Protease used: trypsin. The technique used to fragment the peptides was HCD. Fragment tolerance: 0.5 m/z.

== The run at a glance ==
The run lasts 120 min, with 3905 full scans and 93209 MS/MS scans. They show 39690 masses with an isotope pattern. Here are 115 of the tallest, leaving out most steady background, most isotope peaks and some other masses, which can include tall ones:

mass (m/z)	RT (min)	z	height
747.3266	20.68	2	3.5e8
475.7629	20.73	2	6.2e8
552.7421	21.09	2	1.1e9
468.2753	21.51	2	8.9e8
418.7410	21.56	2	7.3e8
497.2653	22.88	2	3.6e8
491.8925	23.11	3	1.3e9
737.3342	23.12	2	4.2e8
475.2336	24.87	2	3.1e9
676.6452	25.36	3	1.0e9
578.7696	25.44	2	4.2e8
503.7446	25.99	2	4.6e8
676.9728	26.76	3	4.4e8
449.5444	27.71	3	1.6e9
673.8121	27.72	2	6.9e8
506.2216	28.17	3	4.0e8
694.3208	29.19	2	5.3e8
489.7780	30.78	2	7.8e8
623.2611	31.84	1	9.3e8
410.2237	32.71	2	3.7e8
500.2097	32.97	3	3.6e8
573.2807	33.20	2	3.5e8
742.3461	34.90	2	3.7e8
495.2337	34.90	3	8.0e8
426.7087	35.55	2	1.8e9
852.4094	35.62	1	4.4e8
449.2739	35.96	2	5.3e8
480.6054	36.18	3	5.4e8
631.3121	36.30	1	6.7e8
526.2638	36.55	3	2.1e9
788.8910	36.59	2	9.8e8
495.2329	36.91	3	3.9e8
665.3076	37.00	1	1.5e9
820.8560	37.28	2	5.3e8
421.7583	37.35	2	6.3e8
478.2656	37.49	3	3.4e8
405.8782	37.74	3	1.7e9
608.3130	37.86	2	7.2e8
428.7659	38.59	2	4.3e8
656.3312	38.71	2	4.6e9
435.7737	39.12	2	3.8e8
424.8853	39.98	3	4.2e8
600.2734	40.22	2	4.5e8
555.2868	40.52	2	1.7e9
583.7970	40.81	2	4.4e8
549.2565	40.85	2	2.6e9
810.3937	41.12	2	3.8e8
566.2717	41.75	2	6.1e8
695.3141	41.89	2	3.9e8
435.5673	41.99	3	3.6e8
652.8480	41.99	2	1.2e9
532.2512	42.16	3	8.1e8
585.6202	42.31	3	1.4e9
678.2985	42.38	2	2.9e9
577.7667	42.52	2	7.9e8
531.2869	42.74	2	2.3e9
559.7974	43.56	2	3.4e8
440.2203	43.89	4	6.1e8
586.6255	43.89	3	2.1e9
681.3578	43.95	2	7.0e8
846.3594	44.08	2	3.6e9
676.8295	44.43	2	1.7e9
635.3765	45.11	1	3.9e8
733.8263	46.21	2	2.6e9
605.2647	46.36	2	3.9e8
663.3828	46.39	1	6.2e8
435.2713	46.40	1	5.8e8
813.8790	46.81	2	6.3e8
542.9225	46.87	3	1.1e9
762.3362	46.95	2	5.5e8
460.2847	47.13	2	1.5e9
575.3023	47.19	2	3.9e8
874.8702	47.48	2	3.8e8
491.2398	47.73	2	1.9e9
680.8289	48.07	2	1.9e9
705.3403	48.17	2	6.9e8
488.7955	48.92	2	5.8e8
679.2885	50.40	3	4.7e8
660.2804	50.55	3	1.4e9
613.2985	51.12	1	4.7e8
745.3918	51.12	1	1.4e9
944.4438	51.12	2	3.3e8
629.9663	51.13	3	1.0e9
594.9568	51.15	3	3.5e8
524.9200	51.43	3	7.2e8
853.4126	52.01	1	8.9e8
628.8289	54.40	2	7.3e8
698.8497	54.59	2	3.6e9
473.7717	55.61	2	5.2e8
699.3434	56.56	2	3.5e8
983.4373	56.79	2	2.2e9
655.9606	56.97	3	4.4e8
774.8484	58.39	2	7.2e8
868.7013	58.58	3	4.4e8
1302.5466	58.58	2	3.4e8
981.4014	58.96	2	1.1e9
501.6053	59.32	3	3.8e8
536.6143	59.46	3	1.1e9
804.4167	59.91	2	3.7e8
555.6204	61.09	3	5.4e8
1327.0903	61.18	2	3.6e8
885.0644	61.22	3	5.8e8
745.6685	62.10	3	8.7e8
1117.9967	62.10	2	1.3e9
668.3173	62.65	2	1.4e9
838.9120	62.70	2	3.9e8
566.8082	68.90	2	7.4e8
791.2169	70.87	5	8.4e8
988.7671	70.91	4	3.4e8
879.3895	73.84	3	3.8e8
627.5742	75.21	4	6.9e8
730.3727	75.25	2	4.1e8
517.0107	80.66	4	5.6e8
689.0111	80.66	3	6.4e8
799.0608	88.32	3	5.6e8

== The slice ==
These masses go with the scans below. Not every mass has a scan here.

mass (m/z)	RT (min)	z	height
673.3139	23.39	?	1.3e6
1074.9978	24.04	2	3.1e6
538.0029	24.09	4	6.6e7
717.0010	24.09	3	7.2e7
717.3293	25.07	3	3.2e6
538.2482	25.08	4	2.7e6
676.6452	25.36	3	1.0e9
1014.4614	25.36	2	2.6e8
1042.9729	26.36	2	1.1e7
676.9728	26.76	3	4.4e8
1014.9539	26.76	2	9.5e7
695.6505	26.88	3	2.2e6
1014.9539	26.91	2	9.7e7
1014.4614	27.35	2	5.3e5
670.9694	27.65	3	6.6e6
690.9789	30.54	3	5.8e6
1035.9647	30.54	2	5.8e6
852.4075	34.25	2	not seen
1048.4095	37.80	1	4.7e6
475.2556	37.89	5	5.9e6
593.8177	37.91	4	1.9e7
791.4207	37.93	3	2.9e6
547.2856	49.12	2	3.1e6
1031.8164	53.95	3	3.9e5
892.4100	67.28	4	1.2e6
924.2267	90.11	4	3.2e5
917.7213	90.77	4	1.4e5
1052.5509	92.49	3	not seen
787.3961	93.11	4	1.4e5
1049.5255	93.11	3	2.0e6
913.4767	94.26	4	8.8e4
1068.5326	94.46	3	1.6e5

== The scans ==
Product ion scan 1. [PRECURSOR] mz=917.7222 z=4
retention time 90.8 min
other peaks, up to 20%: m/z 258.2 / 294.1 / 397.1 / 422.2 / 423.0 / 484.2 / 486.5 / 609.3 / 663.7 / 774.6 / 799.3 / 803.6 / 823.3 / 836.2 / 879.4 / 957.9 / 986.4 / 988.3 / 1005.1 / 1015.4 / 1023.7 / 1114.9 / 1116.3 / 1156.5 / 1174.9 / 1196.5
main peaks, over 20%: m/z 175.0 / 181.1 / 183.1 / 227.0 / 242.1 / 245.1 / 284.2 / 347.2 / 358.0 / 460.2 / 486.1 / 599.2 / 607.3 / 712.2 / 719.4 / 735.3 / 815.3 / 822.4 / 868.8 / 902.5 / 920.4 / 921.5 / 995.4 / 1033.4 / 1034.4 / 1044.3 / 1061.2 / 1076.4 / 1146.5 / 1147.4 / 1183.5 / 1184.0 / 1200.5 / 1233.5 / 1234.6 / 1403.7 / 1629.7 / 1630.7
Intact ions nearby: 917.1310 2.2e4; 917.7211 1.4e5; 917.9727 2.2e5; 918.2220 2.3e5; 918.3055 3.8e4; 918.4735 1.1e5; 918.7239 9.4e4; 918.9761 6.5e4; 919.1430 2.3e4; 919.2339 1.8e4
Peak labels: 175.0 y1; 347.2 y3; 460.2 y4; 607.3 y5; 735.3 y6; 822.4 y7; 1033.4 y9; 1146.5 y10; 1233.5 y11; 1403.7 y13; 1629.7 y15; 815.3 y15^2; 957.9 y18^2; 1114.9 y21^2; 1183.5 y22^2; 986.4 y27^3; 358.0 b3; 599.2 b5; 712.2 b6; 1076.4 b9; 183.1 a2; 879.4 y16^2 or b24^3; 1015.4 y9-H2O or y19^2; 823.3 y7 M+1; 1034.4 y9 M+1; 1147.4 y10 M+1; 1234.6 y11 M+1; 1630.7 y15 M+1
Likeliest peptide: LPM(ox)IQLGFC(cam)IIHAEN(deam)GVKPEGLSLNPSQFLGDR - about even or LP(ox)MIQLGFC(cam)IIHAEN(deam)GVKPEGLSLNPSQFLGDR - less likely

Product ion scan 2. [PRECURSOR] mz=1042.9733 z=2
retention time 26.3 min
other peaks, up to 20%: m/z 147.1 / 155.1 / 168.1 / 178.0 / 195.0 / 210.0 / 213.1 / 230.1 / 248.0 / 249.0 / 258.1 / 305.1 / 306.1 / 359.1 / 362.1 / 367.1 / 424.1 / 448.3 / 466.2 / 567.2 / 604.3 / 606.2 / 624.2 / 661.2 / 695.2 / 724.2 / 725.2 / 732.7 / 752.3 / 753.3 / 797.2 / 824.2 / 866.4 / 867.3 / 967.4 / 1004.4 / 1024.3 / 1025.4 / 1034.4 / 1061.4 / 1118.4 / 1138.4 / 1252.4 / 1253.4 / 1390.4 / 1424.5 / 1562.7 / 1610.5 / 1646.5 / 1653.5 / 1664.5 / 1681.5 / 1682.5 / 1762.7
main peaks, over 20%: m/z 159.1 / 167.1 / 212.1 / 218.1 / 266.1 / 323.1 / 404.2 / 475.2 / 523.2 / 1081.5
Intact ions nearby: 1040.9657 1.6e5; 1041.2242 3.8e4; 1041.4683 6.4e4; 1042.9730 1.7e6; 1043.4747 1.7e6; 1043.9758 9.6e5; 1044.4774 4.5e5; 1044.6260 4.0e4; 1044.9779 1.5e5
Peak labels: none
Likeliest peptide: no reliable match

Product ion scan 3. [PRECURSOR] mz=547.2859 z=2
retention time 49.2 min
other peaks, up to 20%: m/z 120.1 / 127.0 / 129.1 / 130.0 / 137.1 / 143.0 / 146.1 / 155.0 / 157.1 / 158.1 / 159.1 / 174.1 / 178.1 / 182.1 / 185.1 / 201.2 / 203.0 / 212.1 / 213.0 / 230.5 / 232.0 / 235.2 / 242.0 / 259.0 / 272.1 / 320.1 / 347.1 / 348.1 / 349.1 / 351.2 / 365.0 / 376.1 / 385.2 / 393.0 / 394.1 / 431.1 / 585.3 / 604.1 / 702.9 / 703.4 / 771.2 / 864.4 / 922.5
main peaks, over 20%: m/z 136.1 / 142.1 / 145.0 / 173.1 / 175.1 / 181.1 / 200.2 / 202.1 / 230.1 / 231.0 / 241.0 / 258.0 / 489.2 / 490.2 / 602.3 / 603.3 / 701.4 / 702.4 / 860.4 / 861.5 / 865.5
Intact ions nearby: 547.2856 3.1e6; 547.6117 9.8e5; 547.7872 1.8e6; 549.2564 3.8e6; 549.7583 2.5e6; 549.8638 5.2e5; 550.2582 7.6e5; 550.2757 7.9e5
Peak labels: 175.1 y1; 489.2 y4; 602.3 y5; 701.4 y6; 351.2 y6^2; 864.4 y7; 173.1 b1; 230.1 b2; 393.0 b3; 157.1 y1-H2O; 158.1 y1-NH3; 272.1 y2-NH3; 385.2 y3-NH3; 585.3 y5-NH3; 212.1 b2-H2O; 376.1 b3-NH3; 145.0 a1; 202.1 a2; 136.1 imm Y
Likeliest peptide: (cam)-DGYVLSLNR - about even or D(cam)GYVLSLNR - less likely

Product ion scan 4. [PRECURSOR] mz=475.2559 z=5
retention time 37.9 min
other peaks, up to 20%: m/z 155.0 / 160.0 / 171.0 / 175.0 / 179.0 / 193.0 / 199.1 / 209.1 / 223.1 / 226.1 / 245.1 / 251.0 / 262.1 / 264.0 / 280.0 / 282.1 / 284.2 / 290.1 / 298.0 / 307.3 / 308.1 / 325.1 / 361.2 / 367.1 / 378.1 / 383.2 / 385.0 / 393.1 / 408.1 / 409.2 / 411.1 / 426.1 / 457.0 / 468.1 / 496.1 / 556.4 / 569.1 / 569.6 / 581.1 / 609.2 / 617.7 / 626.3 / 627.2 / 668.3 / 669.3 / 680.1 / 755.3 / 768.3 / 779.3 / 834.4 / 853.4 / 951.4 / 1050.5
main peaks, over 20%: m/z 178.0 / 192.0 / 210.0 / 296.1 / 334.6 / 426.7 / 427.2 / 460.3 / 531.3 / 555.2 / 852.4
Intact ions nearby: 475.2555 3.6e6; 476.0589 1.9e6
Peak labels: 175.0 y1; 262.1 y2; 361.2 y3; 460.3 y4; 531.3 y5; 668.3 y6; 334.6 y6^2; 755.3 y7; 852.4 y8; 426.7 y8^2; 951.4 y9; 1050.5 y10; 226.1 b2; 325.1 b3; 426.1 b4; 555.2 b5; 245.1 y2-NH3; 834.4 y8-H2O; 209.1 b2-NH3; 408.1 b4-H2O; 378.1 y7^2 or b7^2; 626.3 b6 or b11^2; 556.4 b5 M+1; 669.3 y6 M+1; 853.4 y8 M+1
Likeliest peptide: KPVTEAQSC(cam)HLAVVPSHAVVSR - almost certain

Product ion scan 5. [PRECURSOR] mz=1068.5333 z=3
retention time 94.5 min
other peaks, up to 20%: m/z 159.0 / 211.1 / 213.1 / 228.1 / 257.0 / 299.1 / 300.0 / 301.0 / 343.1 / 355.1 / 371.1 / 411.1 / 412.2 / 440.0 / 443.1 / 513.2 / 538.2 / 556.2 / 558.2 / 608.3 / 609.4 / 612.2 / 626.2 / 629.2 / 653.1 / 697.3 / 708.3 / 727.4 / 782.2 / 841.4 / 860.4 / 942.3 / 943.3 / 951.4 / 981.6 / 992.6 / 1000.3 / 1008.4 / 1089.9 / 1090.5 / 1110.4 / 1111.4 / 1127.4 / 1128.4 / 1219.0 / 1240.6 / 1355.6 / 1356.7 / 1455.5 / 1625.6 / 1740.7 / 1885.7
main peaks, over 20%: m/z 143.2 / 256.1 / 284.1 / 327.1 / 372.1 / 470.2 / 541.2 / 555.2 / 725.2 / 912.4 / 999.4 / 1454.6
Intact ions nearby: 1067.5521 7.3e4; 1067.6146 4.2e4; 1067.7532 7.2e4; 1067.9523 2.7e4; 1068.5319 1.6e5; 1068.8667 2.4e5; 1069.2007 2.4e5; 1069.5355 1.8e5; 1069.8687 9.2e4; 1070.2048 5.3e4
Peak labels: 942.3 y8; 999.4 y9; 1127.4 y10; 1240.6 y11; 1355.6 y12; 1454.6 y13; 1089.9 y20^2; 284.1 b2; 355.1 b3; 470.2 b4; 541.2 b5; 727.4 b6; 841.4 b7; 912.4 b8; 1110.4 y10-NH3; 1008.4 b9-NH3; 256.1 a2; 327.1 a3; 159.0 imm W; 1000.3 y9 M+1; 1111.4 y10-NH3 M+1; 1356.7 y12 M+1; 1455.5 y13 M+1
Likeliest peptide: (cam)-LIADAWNAIPDNLDAVVDLQGGGHSYFFK - more likely than not

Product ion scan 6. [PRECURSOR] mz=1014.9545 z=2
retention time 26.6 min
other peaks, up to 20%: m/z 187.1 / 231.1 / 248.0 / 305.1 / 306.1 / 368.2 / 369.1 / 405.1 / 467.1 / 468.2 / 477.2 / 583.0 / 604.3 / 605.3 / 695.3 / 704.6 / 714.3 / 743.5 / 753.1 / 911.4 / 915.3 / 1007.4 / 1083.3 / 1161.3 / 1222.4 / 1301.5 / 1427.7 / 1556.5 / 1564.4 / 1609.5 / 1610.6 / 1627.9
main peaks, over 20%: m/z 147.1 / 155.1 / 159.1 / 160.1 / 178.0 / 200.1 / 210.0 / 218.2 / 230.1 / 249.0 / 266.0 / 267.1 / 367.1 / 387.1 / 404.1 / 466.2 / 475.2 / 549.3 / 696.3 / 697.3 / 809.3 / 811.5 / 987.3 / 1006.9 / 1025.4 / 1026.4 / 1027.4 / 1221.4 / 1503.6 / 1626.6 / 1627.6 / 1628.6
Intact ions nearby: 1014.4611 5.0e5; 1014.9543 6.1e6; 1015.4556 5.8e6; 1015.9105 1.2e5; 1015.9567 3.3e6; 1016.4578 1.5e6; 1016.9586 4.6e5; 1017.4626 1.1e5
Peak labels: 147.1 y1; 218.2 y2; 404.1 y3; 475.2 y4; 604.3 y5; 266.0 b2; 367.1 b3; 466.2 b4; 695.3 b6; 809.3 b7; 1025.4 b9; 200.1 y2-H2O; 387.1 y3-NH3; 987.3 y9-NH3; 248.0 b2-H2O; 249.0 b2-NH3; 549.3 b5-H2O; 1007.4 b9-H2O; 159.1 imm W; 405.1 y3 M+1
Likeliest peptide: HQTVTQNTN(deam)GNNDEAWAK - highly likely

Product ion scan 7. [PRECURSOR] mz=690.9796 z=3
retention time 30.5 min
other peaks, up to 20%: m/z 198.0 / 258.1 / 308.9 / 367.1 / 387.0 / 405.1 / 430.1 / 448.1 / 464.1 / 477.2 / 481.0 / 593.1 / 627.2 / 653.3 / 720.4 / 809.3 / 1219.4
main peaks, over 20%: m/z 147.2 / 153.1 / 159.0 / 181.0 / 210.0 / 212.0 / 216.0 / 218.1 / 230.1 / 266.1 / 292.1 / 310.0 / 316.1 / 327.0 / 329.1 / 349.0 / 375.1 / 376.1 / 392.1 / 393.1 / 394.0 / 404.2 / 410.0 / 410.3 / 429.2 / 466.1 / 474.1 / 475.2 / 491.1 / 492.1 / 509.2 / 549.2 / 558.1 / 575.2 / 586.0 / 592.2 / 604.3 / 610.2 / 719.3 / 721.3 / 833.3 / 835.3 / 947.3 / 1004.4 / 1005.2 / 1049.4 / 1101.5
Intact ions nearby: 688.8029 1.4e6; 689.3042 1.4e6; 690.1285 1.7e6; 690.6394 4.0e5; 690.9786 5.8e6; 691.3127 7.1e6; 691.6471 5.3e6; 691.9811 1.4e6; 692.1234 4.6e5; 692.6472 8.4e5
Compared with scan 6, this peptide measures about 42.02 Da heavier. Recurring here: that scan's y1, y2, y3, y4 and y5.
Peak labels: 147.2 y1; 218.1 y2; 404.2 y3; 475.2 y4; 604.3 y5; 719.3 y6; 833.3 y7; 947.3 y8; 474.1 y8^2; 1004.4 y9; 1219.4 y11; 181.0 b1; 410.0 b3; 509.2 b4; 477.2 b8^2; 292.1 b2-NH3; 392.1 b3-H2O; 393.1 b3-NH3; 491.1 b4-H2O; 592.2 b5-H2O; 721.3 b6-NH3; 835.3 b7-NH3; 153.1 a1; 610.2 b5 or y11^2; 159.0 imm W; 394.0 b3-NH3 M+1; 405.1 y3 M+1; 720.4 y6 M+1; 1005.2 y9 M+1
Likeliest peptide: (carb)-HQTVTQNTNGNNDEAWAK - highly likely

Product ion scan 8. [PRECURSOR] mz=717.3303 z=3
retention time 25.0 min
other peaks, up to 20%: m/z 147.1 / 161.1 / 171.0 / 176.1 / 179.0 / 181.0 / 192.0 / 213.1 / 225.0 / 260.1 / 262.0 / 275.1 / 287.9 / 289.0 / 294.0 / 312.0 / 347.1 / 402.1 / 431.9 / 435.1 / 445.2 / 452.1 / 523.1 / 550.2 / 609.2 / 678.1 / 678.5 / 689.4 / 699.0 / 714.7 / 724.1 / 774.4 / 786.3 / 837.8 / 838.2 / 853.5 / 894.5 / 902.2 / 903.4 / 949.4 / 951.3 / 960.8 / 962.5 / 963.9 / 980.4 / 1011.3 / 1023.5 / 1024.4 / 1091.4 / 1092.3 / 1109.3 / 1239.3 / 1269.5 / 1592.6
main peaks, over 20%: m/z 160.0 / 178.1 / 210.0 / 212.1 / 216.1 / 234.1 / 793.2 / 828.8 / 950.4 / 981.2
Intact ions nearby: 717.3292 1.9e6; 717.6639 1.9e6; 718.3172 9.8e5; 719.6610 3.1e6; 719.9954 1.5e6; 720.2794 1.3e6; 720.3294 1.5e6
Peak labels: 147.1 y1; 234.1 y2; 347.1 y3; 678.1 y6; 793.2 y7; 894.5 y8; 1023.5 y9; 1239.3 y11; 1592.6 y14; 853.5 y15^2; 960.8 y17^2; 1011.3 y18^2; 445.2 b4; 774.4 b7; 838.2 b15^2; 216.1 y2-H2O; 212.1 b2-H2O; 1024.4 y9 M+1
Likeliest peptide: KTSQLTDHSEETN(deam)SDELSK - almost certain

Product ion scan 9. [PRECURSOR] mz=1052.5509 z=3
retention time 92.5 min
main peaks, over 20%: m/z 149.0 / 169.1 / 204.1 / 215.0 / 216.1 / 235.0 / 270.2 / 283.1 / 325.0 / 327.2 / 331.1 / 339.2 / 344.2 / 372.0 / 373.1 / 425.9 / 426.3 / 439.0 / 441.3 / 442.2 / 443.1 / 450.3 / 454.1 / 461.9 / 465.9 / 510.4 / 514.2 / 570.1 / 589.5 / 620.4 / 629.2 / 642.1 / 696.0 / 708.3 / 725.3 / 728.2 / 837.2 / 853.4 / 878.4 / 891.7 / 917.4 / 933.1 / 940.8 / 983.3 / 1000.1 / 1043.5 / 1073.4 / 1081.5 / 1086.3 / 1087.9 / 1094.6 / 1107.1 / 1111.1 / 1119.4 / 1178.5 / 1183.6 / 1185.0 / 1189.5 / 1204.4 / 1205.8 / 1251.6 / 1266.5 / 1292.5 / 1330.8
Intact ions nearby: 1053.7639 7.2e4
Peak labels: none
Likeliest peptide: unknown

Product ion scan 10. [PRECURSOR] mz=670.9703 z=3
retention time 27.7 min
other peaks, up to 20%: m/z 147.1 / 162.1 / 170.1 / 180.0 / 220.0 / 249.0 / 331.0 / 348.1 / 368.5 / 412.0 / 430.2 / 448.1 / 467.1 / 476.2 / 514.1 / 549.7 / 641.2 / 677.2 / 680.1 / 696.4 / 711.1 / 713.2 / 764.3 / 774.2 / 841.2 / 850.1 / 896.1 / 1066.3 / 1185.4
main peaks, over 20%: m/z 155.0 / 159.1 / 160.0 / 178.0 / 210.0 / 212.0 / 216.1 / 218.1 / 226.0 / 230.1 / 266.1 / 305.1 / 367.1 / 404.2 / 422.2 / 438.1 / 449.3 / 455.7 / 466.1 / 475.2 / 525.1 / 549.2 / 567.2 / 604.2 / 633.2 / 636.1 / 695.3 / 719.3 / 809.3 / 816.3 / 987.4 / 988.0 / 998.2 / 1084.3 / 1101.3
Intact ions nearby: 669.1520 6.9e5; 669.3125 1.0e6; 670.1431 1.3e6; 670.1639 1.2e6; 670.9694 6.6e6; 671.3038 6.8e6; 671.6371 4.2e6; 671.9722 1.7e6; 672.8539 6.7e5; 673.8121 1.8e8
Peak labels: 147.1 y1; 218.1 y2; 404.2 y3; 475.2 y4; 604.2 y5; 719.3 y6; 816.3 y7; 987.4 y9; 1101.3 y10; 266.1 b2; 367.1 b3; 466.1 b4; 567.2 b5; 695.3 b6; 348.1 b6^2; 809.3 b7; 455.7 b8^2; 1185.4 y11-NH3; 764.3 y14-H2O^2; 448.1 b4-H2O; 549.2 b5-H2O; 677.2 b6-H2O; 159.1 imm W; 467.1 b4 M+1; 476.2 y4 M+1; 696.4 b6 M+1
Likeliest peptide: HQTVTQNTNGNN(-nh3)DEAWAK - about even or HQTVTQNTNGN(-nh3)NDEAWAK - less likely or HQTVTQNTN(-nh3)GNNDEAWAK - less likely

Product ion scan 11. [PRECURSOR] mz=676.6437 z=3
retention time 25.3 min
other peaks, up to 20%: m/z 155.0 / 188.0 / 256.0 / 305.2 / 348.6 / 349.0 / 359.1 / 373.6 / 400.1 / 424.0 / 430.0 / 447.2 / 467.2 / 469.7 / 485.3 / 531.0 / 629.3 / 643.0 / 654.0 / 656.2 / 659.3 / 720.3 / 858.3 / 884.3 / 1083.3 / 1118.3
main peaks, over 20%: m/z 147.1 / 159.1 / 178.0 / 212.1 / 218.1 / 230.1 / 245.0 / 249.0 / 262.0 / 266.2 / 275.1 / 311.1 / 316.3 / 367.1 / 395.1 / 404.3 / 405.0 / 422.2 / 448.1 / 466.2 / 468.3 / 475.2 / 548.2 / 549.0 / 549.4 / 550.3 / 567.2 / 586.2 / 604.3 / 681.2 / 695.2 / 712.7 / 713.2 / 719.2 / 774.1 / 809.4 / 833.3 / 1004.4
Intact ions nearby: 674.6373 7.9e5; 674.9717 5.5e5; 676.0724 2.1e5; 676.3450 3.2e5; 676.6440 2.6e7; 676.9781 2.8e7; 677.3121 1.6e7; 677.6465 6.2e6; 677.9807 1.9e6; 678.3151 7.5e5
Against scan 6, this peptide measures about 0.99 Da lighter. Shared peaks include that scan's b4, b6, b7, y1, y2, y3, y4 and y5.
Peak labels: 147.1 y1; 218.1 y2; 404.3 y3; 475.2 y4; 604.3 y5; 719.2 y6; 833.3 y7; 1004.4 y9; 266.2 b2; 367.1 b3; 466.2 b4; 567.2 b5; 695.2 b6; 348.6 b6^2; 809.4 b7; 712.7 b13^2; 349.0 b3-H2O; 159.1 imm W; 467.2 b4 M+1; 720.3 y6 M+1
Likeliest peptide: HQTVTQNTNGNNDEAWAK - almost certain

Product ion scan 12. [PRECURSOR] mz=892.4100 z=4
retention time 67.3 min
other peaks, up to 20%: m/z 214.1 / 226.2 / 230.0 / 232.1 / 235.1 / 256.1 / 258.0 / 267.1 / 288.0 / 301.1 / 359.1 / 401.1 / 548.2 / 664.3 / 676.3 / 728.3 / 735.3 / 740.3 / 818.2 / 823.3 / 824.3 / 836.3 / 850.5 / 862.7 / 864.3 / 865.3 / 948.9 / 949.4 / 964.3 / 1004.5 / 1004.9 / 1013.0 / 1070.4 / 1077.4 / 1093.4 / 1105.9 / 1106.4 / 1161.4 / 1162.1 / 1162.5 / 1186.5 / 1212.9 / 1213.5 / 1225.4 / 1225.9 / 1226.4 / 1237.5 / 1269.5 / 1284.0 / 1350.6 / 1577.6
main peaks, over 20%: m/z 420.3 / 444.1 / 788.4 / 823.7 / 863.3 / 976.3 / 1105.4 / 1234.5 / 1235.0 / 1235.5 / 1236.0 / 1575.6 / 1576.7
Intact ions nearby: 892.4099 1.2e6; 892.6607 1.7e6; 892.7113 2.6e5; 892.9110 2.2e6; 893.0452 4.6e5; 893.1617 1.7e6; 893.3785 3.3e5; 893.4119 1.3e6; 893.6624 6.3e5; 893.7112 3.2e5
Peak labels: 420.3 y4; 548.2 y5; 676.3 y7; 836.3 y8; 949.4 y9; 1077.4 y10; 1237.5 y11; 1350.6 y12; 1575.6 y14; 788.4 y14^2; 948.9 y17^2; 1013.0 y18^2; 1070.4 y19^2; 1105.9 y20^2; 1186.5 y21^2; 1234.5 y22^2; 1284.0 y23^2; 214.1 b3; 301.1 b4; 664.3 b7-H2O; 735.3 b8-H2O; 1576.7 y14 M+1
Likeliest peptide: AAASFFSASC(cam)VPC(cam)ADQSSFPKLC(cam)QLC(cam)AGKGTDK - almost certain

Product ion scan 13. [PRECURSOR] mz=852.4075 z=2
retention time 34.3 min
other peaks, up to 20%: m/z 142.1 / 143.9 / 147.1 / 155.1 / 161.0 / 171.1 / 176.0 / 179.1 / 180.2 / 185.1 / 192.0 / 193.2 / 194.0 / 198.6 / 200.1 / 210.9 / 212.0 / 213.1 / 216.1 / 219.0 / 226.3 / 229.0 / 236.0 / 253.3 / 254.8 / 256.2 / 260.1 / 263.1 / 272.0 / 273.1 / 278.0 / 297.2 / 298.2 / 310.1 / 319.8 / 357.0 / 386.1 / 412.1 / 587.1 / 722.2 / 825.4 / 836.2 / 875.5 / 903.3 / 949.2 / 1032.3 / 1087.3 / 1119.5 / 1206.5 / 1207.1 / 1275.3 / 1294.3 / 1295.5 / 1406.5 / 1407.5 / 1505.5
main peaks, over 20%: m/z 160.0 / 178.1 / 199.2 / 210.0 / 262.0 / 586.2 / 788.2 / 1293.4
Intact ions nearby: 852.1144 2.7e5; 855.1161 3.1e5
Peak labels: 272.0 y2; 386.1 y3; 586.2 y5; 788.2 y7; 903.3 y8; 1032.3 y9; 1119.5 y10; 1206.5 y11; 1293.4 y12; 1406.5 y13; 1505.5 y14; 199.2 b2; 298.2 b3; 171.1 a2; 587.1 y5 M+1; 1294.3 y12 M+1; 1407.5 y13 M+1
Likeliest peptide: VVVISSSEDSDAENPR - almost certain

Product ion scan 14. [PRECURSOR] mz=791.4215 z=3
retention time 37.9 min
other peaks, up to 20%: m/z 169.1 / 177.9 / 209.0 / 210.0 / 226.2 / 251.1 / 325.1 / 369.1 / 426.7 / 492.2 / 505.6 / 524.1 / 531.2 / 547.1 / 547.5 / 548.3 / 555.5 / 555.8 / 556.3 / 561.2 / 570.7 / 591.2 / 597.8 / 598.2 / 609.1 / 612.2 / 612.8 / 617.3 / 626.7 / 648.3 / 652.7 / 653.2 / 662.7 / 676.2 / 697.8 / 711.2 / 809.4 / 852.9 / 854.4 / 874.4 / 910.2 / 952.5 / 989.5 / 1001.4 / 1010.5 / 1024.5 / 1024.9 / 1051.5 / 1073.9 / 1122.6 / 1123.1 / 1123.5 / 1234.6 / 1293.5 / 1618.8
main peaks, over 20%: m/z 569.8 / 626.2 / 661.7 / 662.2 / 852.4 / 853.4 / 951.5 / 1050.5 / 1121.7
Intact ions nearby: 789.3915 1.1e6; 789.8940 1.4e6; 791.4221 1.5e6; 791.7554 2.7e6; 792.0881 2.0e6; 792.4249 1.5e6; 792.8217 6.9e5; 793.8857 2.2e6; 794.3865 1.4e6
Same neutral mass as scan 4, at another charge and at about the same time. Shared peaks include scan 4's b2, b3, y5, y8, y8^2, y9 and y10.
Peak labels: 531.2 y5; 852.4 y8; 426.7 y8^2; 951.5 y9; 1050.5 y10; 1121.7 y11; 1234.6 y12; 1618.8 y15; 874.4 y16^2; 1024.5 y19^2; 1073.9 y20^2; 226.2 b2; 325.1 b3; 1001.4 b9; 569.8 b10^2; 661.7 b12^2; 711.2 b13^2; 809.4 b15^2; 852.9 b16^2; 209.0 b2-NH3; 652.7 b12-H2O^2; 626.2 b6 or b11^2; 952.5 y9 M+1; 1051.5 y10 M+1
Likeliest peptide: KPVTEAQSC(cam)HLAVVPSHAVVSR - almost certain

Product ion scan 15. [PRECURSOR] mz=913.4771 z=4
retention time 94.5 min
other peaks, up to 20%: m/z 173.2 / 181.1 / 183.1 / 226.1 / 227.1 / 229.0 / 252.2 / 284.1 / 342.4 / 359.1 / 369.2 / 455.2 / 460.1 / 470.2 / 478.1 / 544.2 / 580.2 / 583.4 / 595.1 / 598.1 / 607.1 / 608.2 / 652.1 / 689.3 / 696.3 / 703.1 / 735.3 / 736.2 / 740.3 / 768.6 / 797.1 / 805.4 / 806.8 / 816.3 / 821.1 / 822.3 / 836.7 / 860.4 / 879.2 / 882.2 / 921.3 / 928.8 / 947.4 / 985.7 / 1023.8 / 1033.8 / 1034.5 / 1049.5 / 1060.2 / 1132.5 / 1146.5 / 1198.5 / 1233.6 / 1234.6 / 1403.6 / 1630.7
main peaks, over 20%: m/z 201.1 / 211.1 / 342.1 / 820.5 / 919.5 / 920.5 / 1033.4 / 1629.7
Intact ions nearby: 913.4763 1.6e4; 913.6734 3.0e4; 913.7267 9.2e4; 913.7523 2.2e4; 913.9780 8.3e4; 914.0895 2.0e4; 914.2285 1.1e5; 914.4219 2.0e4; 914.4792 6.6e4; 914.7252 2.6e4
Peak labels: 460.1 y4; 607.1 y5; 735.3 y6; 822.3 y7; 919.5 y8; 1033.4 y9; 1146.5 y10; 1233.6 y11; 1403.6 y13; 1629.7 y15; 928.8 y17^2; 1023.8 y28^3; 211.1 b2; 342.1 b3; 455.2 b4; 583.4 b5; 696.3 b6; 947.4 b17^2; 1060.2 b19^2; 183.1 a2; 920.5 y8 M+1; 1234.6 y11 M+1; 1630.7 y15 M+1
Likeliest peptide: LPMIQLGFC(cam)IIHAENGVKPEGLSLNPSQFLGDR - almost certain

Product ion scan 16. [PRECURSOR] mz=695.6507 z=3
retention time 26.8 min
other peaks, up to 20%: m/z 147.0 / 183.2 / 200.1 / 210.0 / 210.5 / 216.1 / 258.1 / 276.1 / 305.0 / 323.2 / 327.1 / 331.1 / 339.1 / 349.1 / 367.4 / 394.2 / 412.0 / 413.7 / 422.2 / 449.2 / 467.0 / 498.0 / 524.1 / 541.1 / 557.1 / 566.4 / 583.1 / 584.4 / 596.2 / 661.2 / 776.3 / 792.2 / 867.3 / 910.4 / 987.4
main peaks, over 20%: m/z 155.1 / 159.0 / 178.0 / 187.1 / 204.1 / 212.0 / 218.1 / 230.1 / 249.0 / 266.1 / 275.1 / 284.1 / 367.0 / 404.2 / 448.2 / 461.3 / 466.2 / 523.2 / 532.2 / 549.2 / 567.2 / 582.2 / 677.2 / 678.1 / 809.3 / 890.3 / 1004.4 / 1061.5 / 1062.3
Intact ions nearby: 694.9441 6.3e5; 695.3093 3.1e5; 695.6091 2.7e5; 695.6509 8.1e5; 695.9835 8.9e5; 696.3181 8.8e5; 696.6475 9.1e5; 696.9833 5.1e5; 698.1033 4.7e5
Against scan 11, the neutral mass is about 57.02 Da heavier. Shared peaks include scan 11's b2, b3, b4, b5 and b7. Moved by the same mass: scan 11's y1 to 204.1, y2 to 275.1, y3 to 461.3, y4 to 532.2, y5 to 661.2.
Peak labels: 204.1 y1; 275.1 y2; 461.3 y3; 532.2 y4; 661.2 y5; 331.1 y5^2; 776.3 y6; 890.3 y7; 1004.4 y8; 1061.5 y9; 266.1 b2; 367.0 b3; 466.2 b4; 567.2 b5; 284.1 b5^2; 809.3 b7; 541.1 b10^2; 187.1 y1-NH3; 258.1 y2-NH3; 987.4 y8-NH3; 349.1 b3-H2O; 448.2 b4-H2O; 549.2 b5-H2O; 339.1 a3; 910.4 b8 or y16^2; 159.0 imm W; 1062.3 y9 M+1
Likeliest peptide: HQTVTQNTNGNNDEAWAK(cam) - more likely than not

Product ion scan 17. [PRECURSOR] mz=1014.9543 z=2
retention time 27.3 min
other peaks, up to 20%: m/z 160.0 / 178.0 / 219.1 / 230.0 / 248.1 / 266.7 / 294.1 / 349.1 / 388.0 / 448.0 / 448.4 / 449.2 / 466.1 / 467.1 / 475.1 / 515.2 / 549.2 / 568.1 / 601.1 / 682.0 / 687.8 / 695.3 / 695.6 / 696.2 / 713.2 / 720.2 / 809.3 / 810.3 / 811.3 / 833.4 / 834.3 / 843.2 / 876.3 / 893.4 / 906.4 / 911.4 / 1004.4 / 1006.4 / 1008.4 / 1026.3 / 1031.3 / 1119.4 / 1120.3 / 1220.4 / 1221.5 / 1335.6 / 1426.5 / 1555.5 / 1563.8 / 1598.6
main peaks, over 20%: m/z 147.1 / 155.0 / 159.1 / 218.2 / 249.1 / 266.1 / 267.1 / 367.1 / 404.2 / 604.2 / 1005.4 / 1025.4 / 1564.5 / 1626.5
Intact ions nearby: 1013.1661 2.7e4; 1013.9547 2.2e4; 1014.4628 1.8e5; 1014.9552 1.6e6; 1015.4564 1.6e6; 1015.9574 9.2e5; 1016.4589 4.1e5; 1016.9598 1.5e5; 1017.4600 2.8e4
Same precursor as scan 6. The peaks in common include that scan's b6, b7, b9, y1, y2, y3, y4 and y5.
Peak labels: 147.1 y1; 218.2 y2; 404.2 y3; 475.1 y4; 604.2 y5; 833.4 y7; 1004.4 y9; 1119.4 y10; 1220.4 y11; 266.1 b2; 367.1 b3; 466.1 b4; 695.3 b6; 809.3 b7; 1025.4 b9; 713.2 b13^2; 906.4 b16^2; 248.1 b2-H2O; 249.1 b2-NH3; 349.1 b3-H2O; 549.2 b5-H2O; 893.4 b8-NH3; 1008.4 b9-NH3; 159.1 imm W; 810.3 b7 M+1; 1026.3 b9 M+1
Likeliest peptide: HQTVTQNTN(deam)GNNDEAWAK - highly likely or HQTVTQN(deam)TNGNNDEAWAK - less likely or HQTVTQNTNGN(deam)NDEAWAK - less likely

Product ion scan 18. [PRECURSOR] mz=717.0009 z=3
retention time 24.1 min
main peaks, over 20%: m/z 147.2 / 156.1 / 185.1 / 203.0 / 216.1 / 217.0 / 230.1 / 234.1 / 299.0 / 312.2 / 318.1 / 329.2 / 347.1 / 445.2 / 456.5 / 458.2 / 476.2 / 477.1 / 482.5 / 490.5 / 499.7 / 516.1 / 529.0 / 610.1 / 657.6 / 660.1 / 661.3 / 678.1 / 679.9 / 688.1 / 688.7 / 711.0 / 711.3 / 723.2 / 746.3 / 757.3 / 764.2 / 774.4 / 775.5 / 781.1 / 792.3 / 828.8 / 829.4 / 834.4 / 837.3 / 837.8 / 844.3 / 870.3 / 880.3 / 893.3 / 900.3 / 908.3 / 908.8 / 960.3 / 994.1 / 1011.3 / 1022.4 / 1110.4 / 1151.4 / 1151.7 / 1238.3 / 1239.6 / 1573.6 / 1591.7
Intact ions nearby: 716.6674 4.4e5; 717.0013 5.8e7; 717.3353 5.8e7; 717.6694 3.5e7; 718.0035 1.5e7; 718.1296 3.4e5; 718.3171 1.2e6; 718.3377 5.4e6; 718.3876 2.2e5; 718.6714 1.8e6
Against scan 8, the neutral mass is about 0.99 Da lighter. Shared peaks include scan 8's b7, b15^2, y1, y2, y3, y6, y17^2 and y18^2.
Peak labels: 147.2 y1; 234.1 y2; 347.1 y3; 476.2 y4; 678.1 y6; 792.3 y7; 893.3 y8; 1022.4 y9; 1151.4 y10; 1238.3 y11; 688.1 y12^2; 746.3 y13^2; 1591.7 y14; 960.3 y17^2; 1011.3 y18^2; 230.1 b2; 445.2 b4; 774.4 b7; 456.5 b8^2; 499.7 b9^2; 837.8 b15^2; 1573.6 y14-H2O; 299.0 b3-H2O; 757.3 b7-NH3; 1110.4 b10-NH3; 711.3 prec-H2O^3; 775.5 b7 M+1
Likeliest peptide: KTSQLTDHSEETNSDELSK - almost certain

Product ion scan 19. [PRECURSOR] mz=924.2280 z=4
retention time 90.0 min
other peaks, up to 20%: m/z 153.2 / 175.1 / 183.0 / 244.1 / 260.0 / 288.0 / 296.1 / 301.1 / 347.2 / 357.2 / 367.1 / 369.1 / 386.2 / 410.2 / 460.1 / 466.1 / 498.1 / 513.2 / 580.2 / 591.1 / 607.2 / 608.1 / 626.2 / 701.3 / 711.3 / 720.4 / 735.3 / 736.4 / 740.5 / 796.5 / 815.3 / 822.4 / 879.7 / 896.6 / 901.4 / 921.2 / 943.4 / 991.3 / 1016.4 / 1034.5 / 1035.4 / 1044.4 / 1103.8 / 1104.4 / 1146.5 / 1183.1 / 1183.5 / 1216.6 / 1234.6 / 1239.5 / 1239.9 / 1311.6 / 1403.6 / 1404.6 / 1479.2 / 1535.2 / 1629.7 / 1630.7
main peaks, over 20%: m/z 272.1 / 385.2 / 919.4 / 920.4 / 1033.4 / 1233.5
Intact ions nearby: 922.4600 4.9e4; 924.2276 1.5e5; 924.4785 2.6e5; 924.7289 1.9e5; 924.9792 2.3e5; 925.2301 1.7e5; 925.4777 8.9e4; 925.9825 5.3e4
Relative to scan 15, this peptide measures about 43.00 Da heavier. The peaks in common include that scan's y6, y7, y8, y9, y10, y11, y13 and y15. Moved by the same mass: scan 15's b3 to 385.2, b4 to 498.1, b5 to 626.2.
Peak labels: 175.1 y1; 347.2 y3; 460.1 y4; 607.2 y5; 735.3 y6; 822.4 y7; 919.4 y8; 1033.4 y9; 1146.5 y10; 1233.5 y11; 1403.6 y13; 1629.7 y15; 879.7 y16^2; 1183.5 y22^2; 1239.5 y23^2; 385.2 b3; 498.1 b4; 626.2 b5; 796.5 b7; 943.4 b8; 1216.6 b10; 272.1 y2-H2O; 901.4 y8-H2O; 1016.4 y9-NH3; 367.1 b3-H2O; 1311.6 b11-H2O; 711.3 a6; 815.3 y15^2 or b22-H2O^3; 386.2 b3 M+1; 920.4 y8 M+1; 1034.5 y9 M+1; 1234.6 y11 M+1; 1404.6 y13 M+1
Likeliest peptide: (carb)-LPMIQLGFC(cam)IIHAENGVKPEGLSLNPSQFLGDR - highly likely

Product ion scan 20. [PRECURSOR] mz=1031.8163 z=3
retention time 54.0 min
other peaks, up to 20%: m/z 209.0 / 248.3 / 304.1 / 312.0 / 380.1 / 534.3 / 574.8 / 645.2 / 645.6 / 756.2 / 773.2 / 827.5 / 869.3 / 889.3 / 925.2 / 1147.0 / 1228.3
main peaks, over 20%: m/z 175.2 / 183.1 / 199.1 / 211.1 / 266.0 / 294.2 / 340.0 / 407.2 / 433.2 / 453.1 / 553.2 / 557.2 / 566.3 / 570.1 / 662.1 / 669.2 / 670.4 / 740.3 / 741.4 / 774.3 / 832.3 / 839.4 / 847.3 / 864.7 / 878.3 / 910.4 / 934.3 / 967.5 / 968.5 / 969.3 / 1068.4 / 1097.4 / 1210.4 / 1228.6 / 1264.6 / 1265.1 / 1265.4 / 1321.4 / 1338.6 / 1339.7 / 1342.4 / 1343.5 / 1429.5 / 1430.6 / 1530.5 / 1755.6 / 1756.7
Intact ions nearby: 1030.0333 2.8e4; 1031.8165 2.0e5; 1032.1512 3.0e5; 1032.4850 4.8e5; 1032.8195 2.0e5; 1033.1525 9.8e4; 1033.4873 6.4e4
Peak labels: 175.2 y1; 304.1 y2; 433.2 y3; 570.1 y4; 669.2 y5; 740.3 y6; 839.4 y7; 910.4 y8; 967.5 y9; 1068.4 y10; 1228.6 y11; 1342.4 y12; 1429.5 y13; 1530.5 y14; 1755.6 y16; 878.3 y16^2; 1264.6 y22^2; 1321.4 y23^2; 340.0 b3; 453.1 b4; 566.3 b5; 1338.6 b11; 553.2 y4-NH3; 1210.4 b10 or y11-H2O; 741.4 y6 M+1; 968.5 y9 M+1; 1339.7 b11 M+1; 1430.6 y13 M+1; 1756.7 y16 M+1
Likeliest peptide: (ac)-AEPLLSEYQHQPQTSNC(cam)TGAVAVHEER - almost certain

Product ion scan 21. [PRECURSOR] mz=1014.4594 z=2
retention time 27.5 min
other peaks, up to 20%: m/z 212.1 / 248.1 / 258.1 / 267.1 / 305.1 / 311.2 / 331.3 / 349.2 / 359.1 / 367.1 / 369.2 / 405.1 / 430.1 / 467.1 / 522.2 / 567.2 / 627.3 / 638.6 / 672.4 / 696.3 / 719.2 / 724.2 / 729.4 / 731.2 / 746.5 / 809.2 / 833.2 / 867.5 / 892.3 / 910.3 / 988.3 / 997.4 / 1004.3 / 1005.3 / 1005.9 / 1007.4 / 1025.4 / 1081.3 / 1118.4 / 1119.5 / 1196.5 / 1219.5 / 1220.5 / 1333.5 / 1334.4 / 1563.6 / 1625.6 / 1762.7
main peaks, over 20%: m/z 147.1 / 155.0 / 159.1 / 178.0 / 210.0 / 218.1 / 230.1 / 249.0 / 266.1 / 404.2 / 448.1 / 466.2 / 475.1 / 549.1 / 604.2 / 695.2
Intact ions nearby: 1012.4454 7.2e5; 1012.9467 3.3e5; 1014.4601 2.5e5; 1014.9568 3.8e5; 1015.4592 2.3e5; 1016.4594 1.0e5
The same neutral mass as scan 11, in a different charge state, but 2 min later. Recurring here: that scan's y1, y2, y3, y4, y5, y6, y7 and y9.
Peak labels: 147.1 y1; 218.1 y2; 404.2 y3; 475.1 y4; 604.2 y5; 719.2 y6; 833.2 y7; 1004.3 y9; 1118.4 y10; 1219.5 y11; 1333.5 y12; 731.2 y13^2; 1762.7 y16; 266.1 b2; 367.1 b3; 466.2 b4; 567.2 b5; 695.2 b6; 809.2 b7; 910.3 b8; 1081.3 b10; 248.1 b2-H2O; 249.0 b2-NH3; 349.2 b3-H2O; 448.1 b4-H2O; 549.1 b5-H2O; 892.3 b8-H2O; 1007.4 b9-NH3; 1005.3 prec-H2O^2; 159.1 imm W; 405.1 y3 M+1; 696.3 b6 M+1; 1119.5 y10 M+1
Likeliest peptide: HQTVTQNTNGNNDEAWAK - almost certain

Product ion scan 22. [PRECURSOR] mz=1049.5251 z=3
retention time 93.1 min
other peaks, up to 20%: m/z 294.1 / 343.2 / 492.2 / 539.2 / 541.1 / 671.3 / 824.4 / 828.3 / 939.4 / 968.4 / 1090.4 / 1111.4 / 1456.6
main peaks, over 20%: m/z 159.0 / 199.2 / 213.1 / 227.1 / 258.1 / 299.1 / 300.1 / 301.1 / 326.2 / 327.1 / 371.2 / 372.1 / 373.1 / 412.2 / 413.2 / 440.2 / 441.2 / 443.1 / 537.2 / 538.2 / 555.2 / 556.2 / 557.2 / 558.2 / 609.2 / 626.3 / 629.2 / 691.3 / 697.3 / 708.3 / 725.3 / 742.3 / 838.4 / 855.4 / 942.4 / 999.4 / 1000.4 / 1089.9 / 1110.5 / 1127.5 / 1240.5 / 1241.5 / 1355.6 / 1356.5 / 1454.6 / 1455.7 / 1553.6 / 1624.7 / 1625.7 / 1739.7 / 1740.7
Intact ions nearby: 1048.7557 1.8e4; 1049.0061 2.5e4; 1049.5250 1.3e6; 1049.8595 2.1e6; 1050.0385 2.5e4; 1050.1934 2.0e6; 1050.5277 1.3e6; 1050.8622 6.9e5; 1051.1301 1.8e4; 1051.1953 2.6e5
Peak labels: 294.1 y2; 441.2 y3; 691.3 y5; 828.3 y6; 443.1 y7^2; 942.4 y8; 999.4 y9; 1127.5 y10; 1240.5 y11; 1355.6 y12; 1454.6 y13; 1553.6 y14; 1624.7 y15; 1739.7 y16; 1089.9 y20^2; 227.1 b2; 855.4 b8; 968.4 b9; 199.2 a2; 159.0 imm W; 1000.4 y9 M+1; 1241.5 y11 M+1; 1356.5 y12 M+1; 1455.7 y13 M+1; 1625.7 y15 M+1; 1740.7 y16 M+1
Likeliest peptide: LIADAWNAIPDNLDAVVDLQGGGHSYFFK - almost certain

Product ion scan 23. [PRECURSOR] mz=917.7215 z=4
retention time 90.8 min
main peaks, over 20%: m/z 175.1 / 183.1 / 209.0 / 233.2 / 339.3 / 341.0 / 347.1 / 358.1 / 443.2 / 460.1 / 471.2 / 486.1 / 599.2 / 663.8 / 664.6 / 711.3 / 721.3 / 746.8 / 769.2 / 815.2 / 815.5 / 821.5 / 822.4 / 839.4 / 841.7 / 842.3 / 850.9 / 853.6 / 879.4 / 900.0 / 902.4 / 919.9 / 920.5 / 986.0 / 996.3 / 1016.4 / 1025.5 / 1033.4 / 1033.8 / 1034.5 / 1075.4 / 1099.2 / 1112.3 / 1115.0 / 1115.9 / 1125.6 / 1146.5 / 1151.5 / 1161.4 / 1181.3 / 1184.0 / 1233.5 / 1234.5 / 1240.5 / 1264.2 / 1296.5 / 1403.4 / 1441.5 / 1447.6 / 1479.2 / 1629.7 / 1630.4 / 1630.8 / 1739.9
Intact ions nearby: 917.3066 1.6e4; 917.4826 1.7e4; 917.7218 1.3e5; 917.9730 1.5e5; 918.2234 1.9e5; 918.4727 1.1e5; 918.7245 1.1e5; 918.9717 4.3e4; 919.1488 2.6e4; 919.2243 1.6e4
Relative to scan 15, this peptide measures about 16.98 Da heavier. Shared peaks include scan 15's y4, y9, y10, y11 and y15.
Peak labels: 175.1 y1; 347.1 y3; 460.1 y4; 1033.4 y9; 1146.5 y10; 1233.5 y11; 1629.7 y15; 815.5 y15^2; 1115.0 y21^2; 1184.0 y22^2; 1240.5 y23^2; 1296.5 y24^2; 1479.2 y27^2; 986.0 y27^3; 358.1 b3; 471.2 b4; 599.2 b5; 1161.4 b21^2; 841.7 b23^3; 902.4 y8-NH3; 1016.4 y9-NH3; 919.9 y17-H2O^2; 341.0 b3-NH3; 183.1 a2; 443.2 y4-NH3 or a4; 879.4 y16^2 or b24^3; 1234.5 y11 M+1
Likeliest peptide: LPM(ox)IQLGFC(cam)IIHAEN(deam)GVKPEGLSLNPSQFLGDR - highly likely

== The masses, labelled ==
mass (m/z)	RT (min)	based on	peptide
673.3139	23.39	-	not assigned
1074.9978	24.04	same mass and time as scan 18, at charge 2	KTSQLTDHSEETNSDELSK
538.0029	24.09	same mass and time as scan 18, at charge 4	KTSQLTDHSEETNSDELSK
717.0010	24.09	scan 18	KTSQLTDHSEETNSDELSK
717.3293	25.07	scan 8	KTSQLTDHSEETN(deam)SDELSK
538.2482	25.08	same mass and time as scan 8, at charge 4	KTSQLTDHSEETN(deam)SDELSK
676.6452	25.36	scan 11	HQTVTQNTNGNNDEAWAK
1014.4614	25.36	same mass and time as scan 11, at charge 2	HQTVTQNTNGNNDEAWAK
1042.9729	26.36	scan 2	not assigned
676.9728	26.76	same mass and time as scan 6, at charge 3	HQTVTQNTN(deam)GNNDEAWAK
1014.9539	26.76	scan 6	HQTVTQNTN(deam)GNNDEAWAK
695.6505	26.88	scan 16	HQTVTQNTNGNNDEAWAK(cam) (uncertain)
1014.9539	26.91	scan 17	HQTVTQNTN(deam)GNNDEAWAK (site uncertain)
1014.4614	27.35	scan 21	HQTVTQNTNGNNDEAWAK
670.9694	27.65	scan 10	HQTVTQNTNGNN(-nh3)DEAWAK (only a guess)
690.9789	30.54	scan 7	(carb)-HQTVTQNTNGNNDEAWAK
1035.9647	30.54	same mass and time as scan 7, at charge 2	(carb)-HQTVTQNTNGNNDEAWAK
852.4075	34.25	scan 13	VVVISSSEDSDAENPR
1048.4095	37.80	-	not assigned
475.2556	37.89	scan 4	KPVTEAQSC(cam)HLAVVPSHAVVSR
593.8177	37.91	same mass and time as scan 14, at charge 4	KPVTEAQSC(cam)HLAVVPSHAVVSR
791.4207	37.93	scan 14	KPVTEAQSC(cam)HLAVVPSHAVVSR
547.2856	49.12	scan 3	(cam)-DGYVLSLNR (uncertain)
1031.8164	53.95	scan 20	(ac)-AEPLLSEYQHQPQTSNC(cam)TGAVAVHEER
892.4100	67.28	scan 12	AAASFFSASC(cam)VPC(cam)ADQSSFPKLC(cam)QLC(cam)AGKGTDK
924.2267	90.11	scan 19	(carb)-LPMIQLGFC(cam)IIHAENGVKPEGLSLNPSQFLGDR
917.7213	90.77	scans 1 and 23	LPM(ox)IQLGFC(cam)IIHAEN(deam)GVKPEGLSLNPSQFLGDR
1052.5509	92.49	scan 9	not assigned
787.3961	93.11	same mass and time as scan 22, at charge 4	LIADAWNAIPDNLDAVVDLQGGGHSYFFK
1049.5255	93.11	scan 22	LIADAWNAIPDNLDAVVDLQGGGHSYFFK
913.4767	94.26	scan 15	LPMIQLGFC(cam)IIHAENGVKPEGLSLNPSQFLGDR
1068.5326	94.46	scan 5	(cam)-LIADAWNAIPDNLDAVVDLQGGGHSYFFK (uncertain)